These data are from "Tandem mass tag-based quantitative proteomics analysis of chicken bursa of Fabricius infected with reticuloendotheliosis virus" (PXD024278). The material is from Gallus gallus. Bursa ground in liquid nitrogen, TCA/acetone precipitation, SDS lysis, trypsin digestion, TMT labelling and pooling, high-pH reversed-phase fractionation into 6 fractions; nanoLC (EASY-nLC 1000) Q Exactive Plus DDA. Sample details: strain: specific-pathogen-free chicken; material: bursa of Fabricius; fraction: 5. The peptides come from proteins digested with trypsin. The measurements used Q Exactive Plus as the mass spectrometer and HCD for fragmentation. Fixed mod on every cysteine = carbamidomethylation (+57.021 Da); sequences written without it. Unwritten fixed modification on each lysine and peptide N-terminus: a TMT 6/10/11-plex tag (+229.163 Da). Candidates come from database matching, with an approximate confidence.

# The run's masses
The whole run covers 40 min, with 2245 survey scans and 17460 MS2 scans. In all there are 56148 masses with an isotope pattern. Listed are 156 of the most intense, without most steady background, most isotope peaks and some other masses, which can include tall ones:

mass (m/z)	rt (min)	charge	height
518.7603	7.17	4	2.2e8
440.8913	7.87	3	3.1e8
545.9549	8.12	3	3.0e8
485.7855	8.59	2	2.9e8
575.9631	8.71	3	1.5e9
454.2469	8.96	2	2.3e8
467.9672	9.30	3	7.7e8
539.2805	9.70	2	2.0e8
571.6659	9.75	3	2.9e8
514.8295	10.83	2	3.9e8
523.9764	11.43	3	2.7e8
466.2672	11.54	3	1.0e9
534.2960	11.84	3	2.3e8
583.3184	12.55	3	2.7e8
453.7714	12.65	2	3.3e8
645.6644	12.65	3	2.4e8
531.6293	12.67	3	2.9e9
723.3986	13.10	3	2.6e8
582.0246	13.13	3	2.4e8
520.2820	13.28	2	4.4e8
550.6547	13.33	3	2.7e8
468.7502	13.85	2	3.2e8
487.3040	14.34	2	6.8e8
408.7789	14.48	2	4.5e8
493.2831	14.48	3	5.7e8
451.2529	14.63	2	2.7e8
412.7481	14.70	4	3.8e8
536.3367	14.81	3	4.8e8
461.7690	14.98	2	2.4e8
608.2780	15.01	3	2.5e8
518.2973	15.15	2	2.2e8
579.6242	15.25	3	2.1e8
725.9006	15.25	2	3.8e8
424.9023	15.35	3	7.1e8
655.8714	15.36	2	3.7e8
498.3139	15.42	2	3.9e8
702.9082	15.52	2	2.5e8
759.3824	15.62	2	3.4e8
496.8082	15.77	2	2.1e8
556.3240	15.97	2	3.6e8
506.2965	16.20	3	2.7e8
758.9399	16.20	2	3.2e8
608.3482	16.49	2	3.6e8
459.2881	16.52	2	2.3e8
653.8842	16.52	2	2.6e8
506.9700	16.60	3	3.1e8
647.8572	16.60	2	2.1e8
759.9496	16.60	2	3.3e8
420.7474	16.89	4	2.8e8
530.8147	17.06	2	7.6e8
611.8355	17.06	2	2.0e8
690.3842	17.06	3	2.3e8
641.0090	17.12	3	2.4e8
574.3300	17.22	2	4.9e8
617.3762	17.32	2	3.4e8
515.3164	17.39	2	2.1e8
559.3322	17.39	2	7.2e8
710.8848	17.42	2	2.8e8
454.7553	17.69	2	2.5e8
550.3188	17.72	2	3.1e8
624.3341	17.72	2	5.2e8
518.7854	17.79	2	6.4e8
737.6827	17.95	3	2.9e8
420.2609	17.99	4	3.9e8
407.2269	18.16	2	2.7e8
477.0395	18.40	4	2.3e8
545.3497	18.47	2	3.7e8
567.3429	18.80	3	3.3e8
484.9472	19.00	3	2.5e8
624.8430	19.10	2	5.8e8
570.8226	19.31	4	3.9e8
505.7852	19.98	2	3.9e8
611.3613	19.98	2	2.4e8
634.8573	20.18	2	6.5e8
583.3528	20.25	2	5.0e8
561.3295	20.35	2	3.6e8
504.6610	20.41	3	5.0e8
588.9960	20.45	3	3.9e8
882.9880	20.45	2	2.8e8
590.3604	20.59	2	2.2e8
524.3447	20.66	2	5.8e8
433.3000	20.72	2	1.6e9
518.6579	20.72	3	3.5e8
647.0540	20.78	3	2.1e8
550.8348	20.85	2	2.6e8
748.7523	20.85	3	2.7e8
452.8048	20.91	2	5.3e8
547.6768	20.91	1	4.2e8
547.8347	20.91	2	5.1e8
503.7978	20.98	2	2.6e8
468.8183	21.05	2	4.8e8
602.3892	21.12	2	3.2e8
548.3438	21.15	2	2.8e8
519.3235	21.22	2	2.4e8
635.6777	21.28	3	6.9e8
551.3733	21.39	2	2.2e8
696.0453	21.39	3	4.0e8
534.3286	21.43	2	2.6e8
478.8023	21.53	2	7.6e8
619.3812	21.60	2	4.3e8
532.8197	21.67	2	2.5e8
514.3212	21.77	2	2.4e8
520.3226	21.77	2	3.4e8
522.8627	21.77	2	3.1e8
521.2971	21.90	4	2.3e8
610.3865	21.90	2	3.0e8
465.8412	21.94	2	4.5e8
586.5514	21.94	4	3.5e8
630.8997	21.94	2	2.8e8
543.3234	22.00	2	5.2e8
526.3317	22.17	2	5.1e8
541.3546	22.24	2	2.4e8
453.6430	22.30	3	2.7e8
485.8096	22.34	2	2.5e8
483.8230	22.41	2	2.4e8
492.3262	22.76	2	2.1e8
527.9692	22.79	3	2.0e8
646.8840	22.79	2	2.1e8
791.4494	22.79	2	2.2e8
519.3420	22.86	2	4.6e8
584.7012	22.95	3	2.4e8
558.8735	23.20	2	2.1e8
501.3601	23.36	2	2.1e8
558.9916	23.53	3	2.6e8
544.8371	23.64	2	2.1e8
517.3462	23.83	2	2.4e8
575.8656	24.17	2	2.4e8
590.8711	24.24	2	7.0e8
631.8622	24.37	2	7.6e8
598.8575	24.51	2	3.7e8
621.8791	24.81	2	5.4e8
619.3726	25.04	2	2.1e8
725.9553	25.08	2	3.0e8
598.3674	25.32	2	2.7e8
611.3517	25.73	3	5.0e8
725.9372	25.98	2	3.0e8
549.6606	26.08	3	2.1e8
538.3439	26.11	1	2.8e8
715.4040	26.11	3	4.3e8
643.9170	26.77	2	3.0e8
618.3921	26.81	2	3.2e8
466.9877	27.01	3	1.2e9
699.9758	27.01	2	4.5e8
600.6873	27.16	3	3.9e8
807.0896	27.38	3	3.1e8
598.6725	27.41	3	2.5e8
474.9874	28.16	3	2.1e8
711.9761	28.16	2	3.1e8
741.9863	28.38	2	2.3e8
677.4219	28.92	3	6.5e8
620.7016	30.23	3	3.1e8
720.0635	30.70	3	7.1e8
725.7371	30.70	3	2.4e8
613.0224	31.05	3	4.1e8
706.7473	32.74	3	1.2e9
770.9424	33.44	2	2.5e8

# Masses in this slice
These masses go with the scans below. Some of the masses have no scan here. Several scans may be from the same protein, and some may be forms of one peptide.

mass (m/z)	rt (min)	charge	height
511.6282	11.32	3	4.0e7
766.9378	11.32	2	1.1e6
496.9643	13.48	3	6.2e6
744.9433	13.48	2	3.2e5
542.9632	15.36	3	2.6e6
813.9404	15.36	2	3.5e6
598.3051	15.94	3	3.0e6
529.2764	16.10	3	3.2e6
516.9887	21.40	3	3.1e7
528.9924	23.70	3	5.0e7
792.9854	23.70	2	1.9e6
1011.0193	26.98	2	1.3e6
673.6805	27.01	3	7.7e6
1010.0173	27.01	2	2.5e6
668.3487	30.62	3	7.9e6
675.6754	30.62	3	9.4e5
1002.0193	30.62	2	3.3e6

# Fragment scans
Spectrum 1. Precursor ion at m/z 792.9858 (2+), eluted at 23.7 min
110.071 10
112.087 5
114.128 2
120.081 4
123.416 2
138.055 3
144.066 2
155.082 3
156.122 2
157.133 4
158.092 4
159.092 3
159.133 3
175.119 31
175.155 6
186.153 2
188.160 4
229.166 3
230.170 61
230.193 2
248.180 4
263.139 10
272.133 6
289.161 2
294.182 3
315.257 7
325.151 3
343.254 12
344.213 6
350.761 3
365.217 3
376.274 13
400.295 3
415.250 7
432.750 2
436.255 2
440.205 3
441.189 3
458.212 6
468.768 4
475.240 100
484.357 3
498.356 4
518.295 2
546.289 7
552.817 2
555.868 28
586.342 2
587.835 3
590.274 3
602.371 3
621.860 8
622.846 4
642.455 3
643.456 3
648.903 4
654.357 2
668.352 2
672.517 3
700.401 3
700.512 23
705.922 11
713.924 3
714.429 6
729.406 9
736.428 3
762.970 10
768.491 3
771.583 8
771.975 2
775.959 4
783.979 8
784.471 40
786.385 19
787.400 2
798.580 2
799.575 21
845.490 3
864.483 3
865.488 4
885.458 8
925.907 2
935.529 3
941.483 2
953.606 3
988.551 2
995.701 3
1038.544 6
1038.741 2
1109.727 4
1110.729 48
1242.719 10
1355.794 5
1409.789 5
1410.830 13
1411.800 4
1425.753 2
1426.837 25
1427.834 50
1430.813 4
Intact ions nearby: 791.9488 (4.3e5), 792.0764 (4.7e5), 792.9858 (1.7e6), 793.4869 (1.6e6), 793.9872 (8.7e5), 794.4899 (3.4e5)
Suggested sequence: IKVPVDWNR, firm, 99%
From: Lymphocyte cytosolic protein 1 (LCP1, A0A8V0XLM7)
Identified fragments: 475.240 y3+, 230.170 tag ion, 1110.729 b6+, 784.471 precursor-NH3++, 175.119 y1+, 555.868 b6++, 700.512 b2+, 799.575 b3+, 786.385 y6+, 343.254 b1+, 705.922 b8++, 1242.719 y8+, 621.860 y8++, 783.979 precursor-H2O++, 771.583 a3+, 885.458 y7+, 315.257 a1+, 272.133 y2-NH3+, 458.212 y3-NH3+, 112.087 immonium R-NH3, 648.903 b7++, 158.092 y1-NH3+, 498.356 b5++, 672.517 a2+, 995.701 b5+, 159.092 immonium W, 289.161 y2+

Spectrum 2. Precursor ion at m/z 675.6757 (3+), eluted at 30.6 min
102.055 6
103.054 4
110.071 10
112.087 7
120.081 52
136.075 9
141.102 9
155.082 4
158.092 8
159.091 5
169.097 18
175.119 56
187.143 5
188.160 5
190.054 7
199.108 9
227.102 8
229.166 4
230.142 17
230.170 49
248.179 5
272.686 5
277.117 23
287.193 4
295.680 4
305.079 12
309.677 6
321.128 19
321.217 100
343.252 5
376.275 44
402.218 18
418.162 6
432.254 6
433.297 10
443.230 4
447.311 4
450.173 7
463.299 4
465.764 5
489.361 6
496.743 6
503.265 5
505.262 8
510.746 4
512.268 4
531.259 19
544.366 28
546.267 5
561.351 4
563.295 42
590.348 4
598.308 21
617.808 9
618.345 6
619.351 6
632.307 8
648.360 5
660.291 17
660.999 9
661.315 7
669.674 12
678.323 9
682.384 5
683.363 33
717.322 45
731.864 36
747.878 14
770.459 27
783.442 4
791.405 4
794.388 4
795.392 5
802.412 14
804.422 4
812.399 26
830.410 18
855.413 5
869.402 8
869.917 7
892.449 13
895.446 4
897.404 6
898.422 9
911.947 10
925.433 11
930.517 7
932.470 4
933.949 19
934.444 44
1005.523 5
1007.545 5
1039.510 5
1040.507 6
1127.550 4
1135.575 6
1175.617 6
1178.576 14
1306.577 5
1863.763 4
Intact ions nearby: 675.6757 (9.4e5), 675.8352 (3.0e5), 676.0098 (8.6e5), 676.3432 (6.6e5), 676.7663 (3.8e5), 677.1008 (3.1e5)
Suggested sequence: no peptide assigned

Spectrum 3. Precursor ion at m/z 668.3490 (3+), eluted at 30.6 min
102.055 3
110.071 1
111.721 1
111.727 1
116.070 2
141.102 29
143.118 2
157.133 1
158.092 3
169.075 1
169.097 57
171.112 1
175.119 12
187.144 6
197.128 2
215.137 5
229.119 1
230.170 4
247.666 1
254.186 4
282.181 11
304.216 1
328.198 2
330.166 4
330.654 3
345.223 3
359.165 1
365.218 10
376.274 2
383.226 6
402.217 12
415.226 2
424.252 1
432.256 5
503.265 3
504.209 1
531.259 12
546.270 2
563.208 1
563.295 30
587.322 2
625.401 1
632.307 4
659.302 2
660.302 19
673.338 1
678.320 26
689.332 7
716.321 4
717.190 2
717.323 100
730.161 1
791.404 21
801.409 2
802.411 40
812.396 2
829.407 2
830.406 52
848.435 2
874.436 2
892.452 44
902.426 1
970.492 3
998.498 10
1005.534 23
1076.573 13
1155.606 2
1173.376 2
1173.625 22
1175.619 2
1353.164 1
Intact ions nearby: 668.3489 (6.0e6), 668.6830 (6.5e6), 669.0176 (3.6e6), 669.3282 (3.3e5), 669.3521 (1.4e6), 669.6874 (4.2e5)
Suggested sequence: GDEEGIPAITIDMSGLR, firm, 99%
From: Lymphocyte cytosolic protein 1 (LCP1, A0A8V0XLM7)
Identified fragments: 717.323 b5+, 169.097 int PA, 830.406 b6+, 892.452 y8+, 802.411 a6+, 563.295 y5+, 141.102 int PA-CO, 678.320 y6+, 1005.534 y9+, 1173.625 y11+, 791.404 y7+, 660.302 b4+, 1076.573 y10+, 175.119 y1+, 402.217 b2+, 531.259 b3+, 282.181 int IPA, 998.498 b8+, 689.332 a5+, 187.144 int IT-CO, 383.226 int PAIT, 432.256 y4+, 215.137 int IT, 632.307 a4+, 230.170 tag ion, 330.166 int TID, 102.055 immonium E, 345.223 y3+, 158.092 y1-NH3+, 197.128 int IT-H2O, 143.118 int GI-CO, 801.409 y15++, 415.226 y4-NH3+, 1155.606 y11-H2O+, 328.198 y3-NH3+, 874.436 y8-H2O+, 546.270 y5-NH3+, 812.396 b6-H2O+, 171.112 int GI, 229.119 int ID

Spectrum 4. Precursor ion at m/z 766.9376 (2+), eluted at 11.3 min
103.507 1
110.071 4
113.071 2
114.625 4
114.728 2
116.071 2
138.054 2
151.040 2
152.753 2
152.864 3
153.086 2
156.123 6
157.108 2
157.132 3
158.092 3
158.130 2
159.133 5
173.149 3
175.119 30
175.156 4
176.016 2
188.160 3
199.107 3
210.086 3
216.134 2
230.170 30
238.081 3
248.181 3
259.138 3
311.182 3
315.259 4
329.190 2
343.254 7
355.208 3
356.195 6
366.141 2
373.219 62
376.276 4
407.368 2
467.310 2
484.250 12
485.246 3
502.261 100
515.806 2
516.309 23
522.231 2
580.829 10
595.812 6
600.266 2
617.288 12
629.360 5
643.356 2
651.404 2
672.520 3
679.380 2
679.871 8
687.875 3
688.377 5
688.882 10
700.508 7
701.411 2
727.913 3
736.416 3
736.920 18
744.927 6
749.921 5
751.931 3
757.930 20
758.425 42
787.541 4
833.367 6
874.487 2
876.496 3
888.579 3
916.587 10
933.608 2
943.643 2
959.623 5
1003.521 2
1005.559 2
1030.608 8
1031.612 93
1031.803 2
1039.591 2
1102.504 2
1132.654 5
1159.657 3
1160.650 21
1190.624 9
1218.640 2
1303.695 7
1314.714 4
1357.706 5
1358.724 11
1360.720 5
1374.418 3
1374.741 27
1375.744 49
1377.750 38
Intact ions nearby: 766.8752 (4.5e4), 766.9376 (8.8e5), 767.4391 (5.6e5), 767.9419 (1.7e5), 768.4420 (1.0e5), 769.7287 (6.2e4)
Suggested sequence: LKSEDEPTR, firm, 99%
From: Transportin-1 (TNPO1, A0A8V0Y879)
Identified fragments: 502.261 y4+, 1031.612 b5+, 373.219 y3+, 758.425 precursor-NH3++, 175.119 y1+, 230.170 tag ion, 516.309 b5++, 1160.650 b6+, 757.930 precursor-H2O++, 617.288 y5+, 484.250 y4-H2O+, 580.829 b6++, 916.587 b4+, 1190.624 y8+, 679.871 b8++, 343.254 b1+, 700.508 b2+, 356.195 y3-NH3+, 833.367 y7+, 595.812 y8++, 629.360 b7++, 1132.654 a6+, 315.259 a1+, 787.541 b3+, 199.107 int PT, 672.520 a2+, 158.092 y1-NH3+, 355.208 y3-H2O+, 259.138 y2-NH3+, 157.108 y1-H2O+, 600.266 y5-NH3+

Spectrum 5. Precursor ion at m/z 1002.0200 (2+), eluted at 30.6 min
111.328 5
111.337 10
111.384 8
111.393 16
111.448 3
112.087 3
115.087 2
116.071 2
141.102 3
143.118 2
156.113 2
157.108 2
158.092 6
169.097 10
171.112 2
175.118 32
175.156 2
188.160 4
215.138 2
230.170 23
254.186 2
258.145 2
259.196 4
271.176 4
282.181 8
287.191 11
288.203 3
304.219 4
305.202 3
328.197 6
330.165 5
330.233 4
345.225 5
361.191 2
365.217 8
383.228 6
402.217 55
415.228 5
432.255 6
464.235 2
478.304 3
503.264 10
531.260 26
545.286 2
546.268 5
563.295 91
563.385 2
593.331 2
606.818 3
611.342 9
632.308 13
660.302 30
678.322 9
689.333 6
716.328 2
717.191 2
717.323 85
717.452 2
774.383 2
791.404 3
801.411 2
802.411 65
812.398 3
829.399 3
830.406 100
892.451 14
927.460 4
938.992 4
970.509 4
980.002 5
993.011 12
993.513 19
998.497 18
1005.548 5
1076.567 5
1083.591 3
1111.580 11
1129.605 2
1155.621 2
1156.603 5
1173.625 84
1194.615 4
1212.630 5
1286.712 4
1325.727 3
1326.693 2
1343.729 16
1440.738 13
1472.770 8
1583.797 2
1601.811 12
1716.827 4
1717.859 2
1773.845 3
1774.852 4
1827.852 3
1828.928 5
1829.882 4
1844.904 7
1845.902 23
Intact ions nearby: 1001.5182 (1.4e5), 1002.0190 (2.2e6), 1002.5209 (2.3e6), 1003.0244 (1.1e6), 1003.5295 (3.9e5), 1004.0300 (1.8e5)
The same neutral mass as scan 3, at another charge and at about the same time. Recurring here: scan 3's y4+, y5+, y6+, y7+, y8+, y10+, y11+ and y15++.
Suggested sequence: GDEEGIPAITIDMSGLR, firm, 99%
From: Lymphocyte cytosolic protein 1 (LCP1, A0A8V0XLM7)
Identified fragments: 830.406 b6+, 563.295 y5+, 717.323 b5+, 1173.625 y11+, 802.411 a6+, 402.217 b2+, 175.118 y1+, 660.302 b4+, 531.260 b3+, 230.170 tag ion, 993.513 precursor-H2O++ M+1, 998.497 b8+, 1343.729 y13+, 892.451 y8+, 1440.738 b12+, 632.308 a4+, 1601.811 y15+, 993.011 precursor-H2O++, 1111.580 b9+, 287.191 b1+, 169.097 int PA, 678.322 y6+, 611.342 int PAITID, 1472.770 y14+, 282.181 int IPA, 158.092 y1-NH3+, 432.255 y4+, 689.333 a5+, 383.228 int PAIT, 328.197 y3-NH3+, 330.165 int TID, 1076.567 y10+, 1212.630 b10+, 1156.603 y11-NH3+, 546.268 y5-NH3+, 1828.928 b16+, 415.228 y4-NH3+, 345.225 y3+, 927.460 b7+, 259.196 a1+, 1286.712 y12+, 1194.615 b10-H2O+, 1716.827 y16+, 271.176 y2-NH3+, 288.203 y2+, 112.087 immonium R-NH3, 812.398 b6-H2O+, 141.102 int PA-CO, 791.404 y7+, 1083.591 a9+, 1583.797 y15-H2O+, 545.286 y5-H2O+, 1326.693 y13-NH3+, 1155.621 y11-H2O+, 143.118 int GI-CO, 171.112 int GI, 258.145 int SGL, 157.108 y1-H2O+, 215.138 int IT, 774.383 y7-NH3+, 801.411 y15++

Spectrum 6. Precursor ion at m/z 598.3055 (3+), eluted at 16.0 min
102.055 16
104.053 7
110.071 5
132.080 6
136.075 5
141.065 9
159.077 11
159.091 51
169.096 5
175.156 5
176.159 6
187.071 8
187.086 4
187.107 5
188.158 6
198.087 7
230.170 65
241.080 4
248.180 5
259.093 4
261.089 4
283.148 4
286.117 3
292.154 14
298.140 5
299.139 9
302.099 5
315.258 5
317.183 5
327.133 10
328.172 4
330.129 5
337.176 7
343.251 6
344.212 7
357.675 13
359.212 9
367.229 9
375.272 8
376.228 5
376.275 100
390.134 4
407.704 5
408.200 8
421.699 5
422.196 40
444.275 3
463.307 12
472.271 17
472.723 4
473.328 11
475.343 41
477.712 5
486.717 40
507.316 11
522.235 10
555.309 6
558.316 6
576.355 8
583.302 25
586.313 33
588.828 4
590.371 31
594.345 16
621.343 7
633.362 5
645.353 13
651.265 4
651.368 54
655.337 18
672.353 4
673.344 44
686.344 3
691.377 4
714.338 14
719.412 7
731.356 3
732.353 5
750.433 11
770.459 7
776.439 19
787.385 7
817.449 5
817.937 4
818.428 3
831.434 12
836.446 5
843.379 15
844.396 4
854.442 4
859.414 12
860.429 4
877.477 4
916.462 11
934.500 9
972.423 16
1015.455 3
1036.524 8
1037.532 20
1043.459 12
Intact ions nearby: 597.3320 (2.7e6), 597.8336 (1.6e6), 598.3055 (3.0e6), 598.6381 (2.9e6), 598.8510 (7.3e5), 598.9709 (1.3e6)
Suggested sequence: HSEMEEAVGSMK, firm, 99%
From: Serine/threonine-protein kinase MRCK beta (CDC42BPB, A0A8V0YK18)
Identified fragments: 376.275 y1+, 230.170 tag ion, 651.368 y4+, 422.196 b5++, 486.717 b6++, 583.302 b3+, 594.345 y3+, 972.423 b6+, 102.055 immonium E, 843.379 b5+, 714.338 b4+, 292.154 b3++, 357.675 b4++, 1043.459 b7+, 750.433 y5+, 507.316 y2+, 522.235 b7++, 367.229 b1+, 104.053 immonium M, 555.309 a3+, 330.129 int EEA, 317.183 y4-H2O++, 110.071 immonium H, 633.362 y4-H2O+, 477.712 b6-H2O++, 390.134 int EME, 283.148 b3-H2O++, 686.344 a4+

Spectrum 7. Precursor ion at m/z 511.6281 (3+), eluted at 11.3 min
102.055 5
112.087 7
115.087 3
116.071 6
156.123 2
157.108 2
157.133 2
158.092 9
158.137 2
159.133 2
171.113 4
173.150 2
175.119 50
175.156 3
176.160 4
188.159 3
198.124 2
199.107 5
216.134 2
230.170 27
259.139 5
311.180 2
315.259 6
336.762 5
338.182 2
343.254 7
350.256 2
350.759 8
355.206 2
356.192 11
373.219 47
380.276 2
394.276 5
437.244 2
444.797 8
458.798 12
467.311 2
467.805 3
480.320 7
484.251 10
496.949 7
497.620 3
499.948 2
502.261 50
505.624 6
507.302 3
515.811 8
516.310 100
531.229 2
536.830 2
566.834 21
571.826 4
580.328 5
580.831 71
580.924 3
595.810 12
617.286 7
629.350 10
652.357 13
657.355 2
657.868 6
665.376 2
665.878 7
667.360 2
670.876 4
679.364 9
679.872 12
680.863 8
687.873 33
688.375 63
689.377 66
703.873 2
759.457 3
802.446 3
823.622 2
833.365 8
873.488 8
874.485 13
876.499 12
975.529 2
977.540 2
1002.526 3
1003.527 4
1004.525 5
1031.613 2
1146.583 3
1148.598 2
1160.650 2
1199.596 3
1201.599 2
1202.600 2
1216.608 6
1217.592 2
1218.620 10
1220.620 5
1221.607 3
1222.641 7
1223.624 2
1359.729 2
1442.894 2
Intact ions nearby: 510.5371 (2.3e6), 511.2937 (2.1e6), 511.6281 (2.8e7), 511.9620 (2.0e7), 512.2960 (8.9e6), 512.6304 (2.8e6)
Same neutral mass as scan 4, at another charge and at about the same time. Recurring here: scan 4's b7++, b8++, y1+, y3+, y4+, y5+, y7+ and y8++.
Suggested sequence: LKSEDEPTR, firm, 99%
From: Transportin-1 (TNPO1, A0A8V0Y879)
Identified fragments: 516.310 b5++, 580.831 b6++, 502.261 y4+, 175.119 y1+, 373.219 y3+, 230.170 tag ion, 595.810 y8++, 458.798 b4++, 679.872 b8++, 356.192 y3-NH3+, 629.350 b7++, 484.251 y4-H2O+, 158.092 y1-NH3+, 350.759 b2++, 833.365 y7+, 617.286 y5+, 343.254 b1+, 112.087 immonium R-NH3, 505.624 precursor-H2O+++, 315.259 a1+, 102.055 immonium E, 199.107 int PT, 394.276 b3++, 259.139 y2-NH3+, 670.876 b8-H2O++, 171.113 int PT-CO, 571.826 b6-H2O++, 507.302 b5-H2O++, 157.108 y1-H2O+, 1160.650 b6+, 1031.613 b5+, 355.206 y3-H2O+

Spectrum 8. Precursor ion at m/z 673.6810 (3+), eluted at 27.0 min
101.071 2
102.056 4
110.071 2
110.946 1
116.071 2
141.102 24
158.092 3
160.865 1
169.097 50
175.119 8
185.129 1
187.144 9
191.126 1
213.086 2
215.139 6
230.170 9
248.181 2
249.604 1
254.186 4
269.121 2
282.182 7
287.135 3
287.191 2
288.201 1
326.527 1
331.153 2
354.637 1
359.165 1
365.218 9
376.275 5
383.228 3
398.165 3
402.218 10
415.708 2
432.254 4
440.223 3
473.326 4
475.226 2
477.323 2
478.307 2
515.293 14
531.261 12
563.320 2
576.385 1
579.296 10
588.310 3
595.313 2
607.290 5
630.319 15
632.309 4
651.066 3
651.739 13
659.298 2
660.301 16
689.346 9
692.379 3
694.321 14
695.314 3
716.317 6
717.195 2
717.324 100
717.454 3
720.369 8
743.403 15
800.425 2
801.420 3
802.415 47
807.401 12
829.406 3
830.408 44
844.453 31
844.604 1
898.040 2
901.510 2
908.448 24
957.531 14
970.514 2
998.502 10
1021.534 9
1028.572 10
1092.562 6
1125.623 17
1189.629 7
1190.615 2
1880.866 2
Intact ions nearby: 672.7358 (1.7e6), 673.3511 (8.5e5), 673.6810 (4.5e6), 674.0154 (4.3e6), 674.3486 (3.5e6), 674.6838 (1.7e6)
Relative to scan 5, the neutral mass is about 16.00 Da heavier. The peaks in common include scan 5's b3+, b4+, b5+, b6+, b8+, y1+, y2+ and y4+. Moved by the same mass: scan 5's y5+ to 579.296, y6+ to 694.321, y7+ to 807.401, y8+ to 908.448, y10+ to 1092.562.
Suggested sequence: GDEEGIPAITIDM(ox)SGLR, firm, 99%
From: Lymphocyte cytosolic protein 1 (LCP1, A0A8V0XLM7)
Identified fragments: 717.324 b5+, 169.097 int PA, 802.415 a6+, 830.408 b6+, 844.453 y8-CH4SO+, 908.448 y8+, 141.102 int PA-CO, 1125.623 y11-CH4SO+, 660.301 b4+, 630.319 y6-CH4SO+, 743.403 y7-CH4SO+, 515.293 y5-CH4SO+, 694.321 y6+, 957.531 y9-CH4SO+, 807.401 y7+, 531.261 b3+, 998.502 b8+, 1028.572 y10-CH4SO+, 579.296 y5+, 402.218 b2+, 187.144 int IT-CO, 1021.534 y9+, 230.170 tag ion, 175.119 y1+, 282.182 int IPA, 1189.629 y11+, 1092.562 y10+, 215.139 int IT, 432.254 y4+, 632.309 a4+, 102.056 immonium E, 158.092 y1-NH3+, 383.228 int PAIT, 595.313 y11++, 563.320 y11-CH4SO++, 287.191 b1+, 288.201 y2+, 185.129 int AI

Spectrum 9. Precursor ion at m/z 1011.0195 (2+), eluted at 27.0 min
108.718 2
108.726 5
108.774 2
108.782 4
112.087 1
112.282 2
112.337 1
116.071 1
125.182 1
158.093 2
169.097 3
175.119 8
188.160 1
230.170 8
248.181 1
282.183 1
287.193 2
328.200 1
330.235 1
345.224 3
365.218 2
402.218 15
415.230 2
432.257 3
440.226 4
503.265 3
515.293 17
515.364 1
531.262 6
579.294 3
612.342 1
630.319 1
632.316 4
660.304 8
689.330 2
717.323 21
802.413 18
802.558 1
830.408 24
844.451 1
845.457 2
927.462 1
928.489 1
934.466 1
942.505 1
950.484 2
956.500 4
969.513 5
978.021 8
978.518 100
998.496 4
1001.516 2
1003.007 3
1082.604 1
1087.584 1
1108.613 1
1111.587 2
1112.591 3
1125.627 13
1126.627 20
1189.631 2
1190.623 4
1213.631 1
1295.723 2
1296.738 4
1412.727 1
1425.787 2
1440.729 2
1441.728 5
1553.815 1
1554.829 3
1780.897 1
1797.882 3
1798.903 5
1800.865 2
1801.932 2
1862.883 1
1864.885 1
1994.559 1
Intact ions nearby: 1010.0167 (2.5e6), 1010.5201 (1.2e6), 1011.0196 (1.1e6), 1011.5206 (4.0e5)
Suggested sequence: GDEEGIPAITIDM(ox)SGLR via the M+2 peak, firm, 99%
From: Lymphocyte cytosolic protein 1 (LCP1, A0A8V0XLM7)
Identified fragments: 978.518 precursor-CH4SO++ M+1, 830.408 b6+, 717.323 b5+, 1126.627 y11-CH4SO+ M+1, 802.413 a6+, 515.293 y5-CH4SO+, 402.218 b2+, 1125.627 y11-CH4SO+, 175.119 y1+, 978.021 precursor-CH4SO++, 660.304 b4+, 230.170 tag ion, 531.262 b3+, 1441.728 b12+ M+1, 998.496 b8+, 1554.829 y15-CH4SO+ M+1, 579.294 y5+, 345.224 y3+, 503.265 a3+, 1112.591 b9+ M+1, 432.257 y4+, 1111.587 b9+, 1295.723 y13-CH4SO+, 1001.516 precursor-NH3++, 158.093 y1-NH3+, 287.193 b1+, 1440.729 b12+, 415.230 y4-NH3+, 689.330 a5+, 845.457 y8-CH4SO+ M+1, 1189.631 y11+, 1553.815 y15-CH4SO+, 112.087 immonium R-NH3, 844.451 y8-CH4SO+, 328.200 y3-NH3+, 927.462 b7+, 282.183 int IPA, 630.319 y6-CH4SO+

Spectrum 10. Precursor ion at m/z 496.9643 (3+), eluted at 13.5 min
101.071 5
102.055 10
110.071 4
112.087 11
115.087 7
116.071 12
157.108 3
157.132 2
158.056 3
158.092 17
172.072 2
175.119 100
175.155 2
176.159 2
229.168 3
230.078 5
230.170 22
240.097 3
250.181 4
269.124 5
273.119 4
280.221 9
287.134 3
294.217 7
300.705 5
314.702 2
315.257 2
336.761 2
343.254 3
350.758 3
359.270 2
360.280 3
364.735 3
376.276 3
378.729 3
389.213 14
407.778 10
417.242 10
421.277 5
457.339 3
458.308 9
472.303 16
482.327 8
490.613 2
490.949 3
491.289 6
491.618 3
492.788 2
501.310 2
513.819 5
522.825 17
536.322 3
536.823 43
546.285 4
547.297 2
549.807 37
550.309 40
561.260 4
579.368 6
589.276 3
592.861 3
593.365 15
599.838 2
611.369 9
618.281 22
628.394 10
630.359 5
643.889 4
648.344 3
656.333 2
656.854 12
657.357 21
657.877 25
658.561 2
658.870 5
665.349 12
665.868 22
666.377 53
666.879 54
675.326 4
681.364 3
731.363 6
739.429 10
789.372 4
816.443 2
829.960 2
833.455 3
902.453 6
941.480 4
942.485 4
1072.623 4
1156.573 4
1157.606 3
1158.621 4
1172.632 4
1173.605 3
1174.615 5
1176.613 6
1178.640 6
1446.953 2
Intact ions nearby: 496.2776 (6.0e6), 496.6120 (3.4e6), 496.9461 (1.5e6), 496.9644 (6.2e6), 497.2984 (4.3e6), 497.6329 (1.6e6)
Suggested sequence: KLNEEIER, firm, 99%
From: Serine/threonine-protein kinase MRCK beta (CDC42BPB, A0A8V0YK18)
Identified fragments: 175.119 y1+, 536.823 b5++, 657.877 b7++, 230.170 tag ion, 158.092 y1-NH3+, 472.303 b4++, 593.365 b6++, 112.087 immonium R-NH3, 102.055 immonium E, 407.778 b3++, 417.242 y3+, 294.217 b1++, 902.453 y7+, 491.289 precursor-NH3+++, 1072.623 b5+, 546.285 y4+, 789.372 y6+, 675.326 y5+, 350.758 b2++, 287.134 y2-NH3+, 490.949 precursor-H2O+++, 157.108 y1-H2O+

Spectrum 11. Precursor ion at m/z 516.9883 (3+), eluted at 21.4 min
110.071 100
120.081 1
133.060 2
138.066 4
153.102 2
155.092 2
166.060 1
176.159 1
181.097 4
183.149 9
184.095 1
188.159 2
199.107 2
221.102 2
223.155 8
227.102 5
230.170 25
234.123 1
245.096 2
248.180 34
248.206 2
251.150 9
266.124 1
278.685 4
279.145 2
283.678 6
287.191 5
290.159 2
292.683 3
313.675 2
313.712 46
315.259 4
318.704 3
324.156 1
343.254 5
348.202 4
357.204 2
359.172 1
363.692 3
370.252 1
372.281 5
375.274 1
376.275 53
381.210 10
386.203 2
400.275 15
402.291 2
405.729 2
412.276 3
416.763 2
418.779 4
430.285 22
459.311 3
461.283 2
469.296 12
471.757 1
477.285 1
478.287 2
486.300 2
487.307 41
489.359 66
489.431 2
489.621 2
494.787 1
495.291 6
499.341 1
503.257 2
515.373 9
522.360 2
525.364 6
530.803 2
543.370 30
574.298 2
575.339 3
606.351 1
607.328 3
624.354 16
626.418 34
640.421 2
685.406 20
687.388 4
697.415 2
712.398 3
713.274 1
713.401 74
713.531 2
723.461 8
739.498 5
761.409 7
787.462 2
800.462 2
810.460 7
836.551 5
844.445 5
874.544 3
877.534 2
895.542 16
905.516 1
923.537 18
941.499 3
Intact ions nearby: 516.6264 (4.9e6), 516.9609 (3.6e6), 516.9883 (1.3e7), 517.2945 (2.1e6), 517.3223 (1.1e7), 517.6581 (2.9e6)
Suggested sequence: GISPEPIHLK, firm, 99%
From: Dynamin-1-like protein (DNM1L, A0A3Q2UHM4)
Identified fragments: 110.071 immonium H, 713.401 b5+, 489.359 y2+, 376.275 y1+, 313.712 y3++, 487.307 b3+, 626.418 y3+, 230.170 tag ion, 685.406 a5+, 923.537 b7+, 895.542 a7+, 400.275 b2+, 469.296 b3-H2O+, 251.150 int IH, 223.155 int IH-CO, 810.460 b6+, 372.281 a2+, 739.498 y4+, 836.551 y5+, 227.102 int PE, 287.191 b1+, 348.202 int PIH, 418.779 y5++, 459.311 a3+, 575.339 y8++, 574.298 int PEPIH, 530.803 b8++, 199.107 int PE-CO, 461.283 int PIHL, 370.252 y4++, 324.156 int PEP

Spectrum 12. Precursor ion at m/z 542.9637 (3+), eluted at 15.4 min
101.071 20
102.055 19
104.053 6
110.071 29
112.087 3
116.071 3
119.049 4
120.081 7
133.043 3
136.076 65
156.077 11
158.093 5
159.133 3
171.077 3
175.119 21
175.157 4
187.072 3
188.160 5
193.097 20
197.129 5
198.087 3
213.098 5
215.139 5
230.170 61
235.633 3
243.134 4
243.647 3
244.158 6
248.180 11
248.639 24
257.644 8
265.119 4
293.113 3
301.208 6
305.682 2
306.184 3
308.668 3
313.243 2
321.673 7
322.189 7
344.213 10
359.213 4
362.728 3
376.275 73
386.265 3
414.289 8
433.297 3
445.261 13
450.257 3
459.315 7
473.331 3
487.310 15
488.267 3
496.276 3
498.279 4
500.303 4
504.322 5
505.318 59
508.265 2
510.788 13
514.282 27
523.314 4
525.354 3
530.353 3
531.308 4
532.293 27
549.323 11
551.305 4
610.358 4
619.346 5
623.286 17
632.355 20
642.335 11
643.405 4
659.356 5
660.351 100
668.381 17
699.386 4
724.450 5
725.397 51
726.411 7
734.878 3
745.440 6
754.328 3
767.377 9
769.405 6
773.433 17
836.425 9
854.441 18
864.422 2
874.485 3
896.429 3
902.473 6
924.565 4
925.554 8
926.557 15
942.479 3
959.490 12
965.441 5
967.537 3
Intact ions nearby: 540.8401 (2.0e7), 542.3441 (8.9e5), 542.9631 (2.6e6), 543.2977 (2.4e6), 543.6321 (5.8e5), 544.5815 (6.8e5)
Suggested sequence: NTSQIEGYEK, firm, 99%
From: Serine/threonine-protein kinase MRCK beta (CDC42BPB, A0A8V0YK18)
Identified fragments: 660.351 b4+, 376.275 y1+, 136.076 immonium Y, 230.170 tag ion, 505.318 y2+, 725.397 y4+, 514.282 b3-H2O+, 532.293 b3+, 632.355 a4+, 101.071 immonium Q, 102.055 immonium E, 854.441 y5+, 668.381 y3+, 773.433 b5+, 487.310 y2-H2O+, 445.261 b2+, 959.490 b7+, 642.335 y9++, 344.213 b1+, 836.425 y5-H2O+, 902.473 b6+, 244.158 y2-H2O++, 745.440 a5+, 215.139 int IE-CO, 243.134 int IE, 265.119 int YE-CO, 187.072 int EG, 874.485 a6+, 967.537 y6+, 942.479 b7-NH3+, 293.113 int YE

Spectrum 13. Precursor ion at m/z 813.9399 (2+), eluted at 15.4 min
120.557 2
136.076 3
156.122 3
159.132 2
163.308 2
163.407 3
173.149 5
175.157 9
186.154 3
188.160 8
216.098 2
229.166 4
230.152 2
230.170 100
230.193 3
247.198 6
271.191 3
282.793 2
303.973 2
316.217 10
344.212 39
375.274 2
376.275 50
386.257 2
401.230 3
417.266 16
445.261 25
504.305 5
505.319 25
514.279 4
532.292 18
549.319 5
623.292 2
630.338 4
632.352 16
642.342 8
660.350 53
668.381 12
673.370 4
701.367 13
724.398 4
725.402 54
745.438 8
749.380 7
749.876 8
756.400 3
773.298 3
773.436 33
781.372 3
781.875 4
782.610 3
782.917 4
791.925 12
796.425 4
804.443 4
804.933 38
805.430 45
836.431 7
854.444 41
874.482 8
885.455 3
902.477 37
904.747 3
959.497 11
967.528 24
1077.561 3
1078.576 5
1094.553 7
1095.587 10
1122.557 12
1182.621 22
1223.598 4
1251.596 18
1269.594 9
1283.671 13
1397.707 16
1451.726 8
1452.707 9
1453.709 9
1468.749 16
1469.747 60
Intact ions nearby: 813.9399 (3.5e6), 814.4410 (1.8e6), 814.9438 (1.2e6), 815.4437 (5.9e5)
Same neutral mass as scan 12, at another charge and at about the same time. The peaks in common include scan 12's b7+, y1+, y2+, y3+, y4+, y5+, y6+ and y9++.
Suggested sequence: NTSQIEGYEK, firm, 99%
From: Serine/threonine-protein kinase MRCK beta (CDC42BPB, A0A8V0YK18)
Identified fragments: 230.170 tag ion, 725.402 y4+, 660.350 b4+, 376.275 y1+, 805.430 precursor-NH3++, 854.444 y5+, 344.212 b1+, 804.933 precursor-H2O++, 902.477 b6+, 773.436 b5+, 445.261 b2+, 505.319 y2+, 967.528 y6+, 1182.621 y8+, 532.292 b3+, 1251.596 b9+, 417.266 a2+, 632.352 a4+, 1283.671 y9+, 668.381 y3+, 1122.557 b8+, 959.497 b7+, 1095.587 y7+, 316.217 a1+, 745.438 a5+, 642.342 y9++, 874.482 a6+, 836.431 y5-H2O+, 514.279 b3-H2O+, 756.400 b5-NH3+, 136.076 immonium Y, 885.455 b6-NH3+, 216.098 int SQ

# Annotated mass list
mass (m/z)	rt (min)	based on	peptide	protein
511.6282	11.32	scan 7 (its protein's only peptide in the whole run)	LKSEDEPTR	TNPO1 (rests on one peptide)
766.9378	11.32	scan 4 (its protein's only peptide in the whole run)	LKSEDEPTR	TNPO1 (rests on one peptide)
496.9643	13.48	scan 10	KLNEEIER	CDC42BPB
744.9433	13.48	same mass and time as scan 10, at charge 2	KLNEEIER	CDC42BPB
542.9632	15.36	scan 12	NTSQIEGYEK	CDC42BPB
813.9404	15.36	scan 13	NTSQIEGYEK	CDC42BPB
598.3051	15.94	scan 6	HSEMEEAVGSMK	CDC42BPB
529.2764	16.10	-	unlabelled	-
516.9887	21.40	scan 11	GISPEPIHLK	DNM1L
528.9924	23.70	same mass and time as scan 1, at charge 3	IKVPVDWNR	LCP1
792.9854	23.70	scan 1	IKVPVDWNR	LCP1
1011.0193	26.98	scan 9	GDEEGIPAITIDM(ox)SGLR via the M+2 peak	LCP1
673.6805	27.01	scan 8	GDEEGIPAITIDM(ox)SGLR	LCP1
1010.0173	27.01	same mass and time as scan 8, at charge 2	GDEEGIPAITIDM(ox)SGLR	LCP1
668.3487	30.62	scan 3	GDEEGIPAITIDMSGLR	LCP1
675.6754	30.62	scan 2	unlabelled	-
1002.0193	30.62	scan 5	GDEEGIPAITIDMSGLR	LCP1

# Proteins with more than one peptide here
- Scans 1, 3, 5, 8 and 9: 2 peptides of Lymphocyte cytosolic protein 1 (LCP1, A0A8V0XLM7). These scans cover residues 346-362 and 469-477 of its 663 residues.
- Scans 6, 10, 12 and 13: 3 peptides of Serine/threonine-protein kinase MRCK beta (CDC42BPB, A0A8V0YK18). These scans cover residues 437-446, 490-497 and 749-760 of its 1719 residues.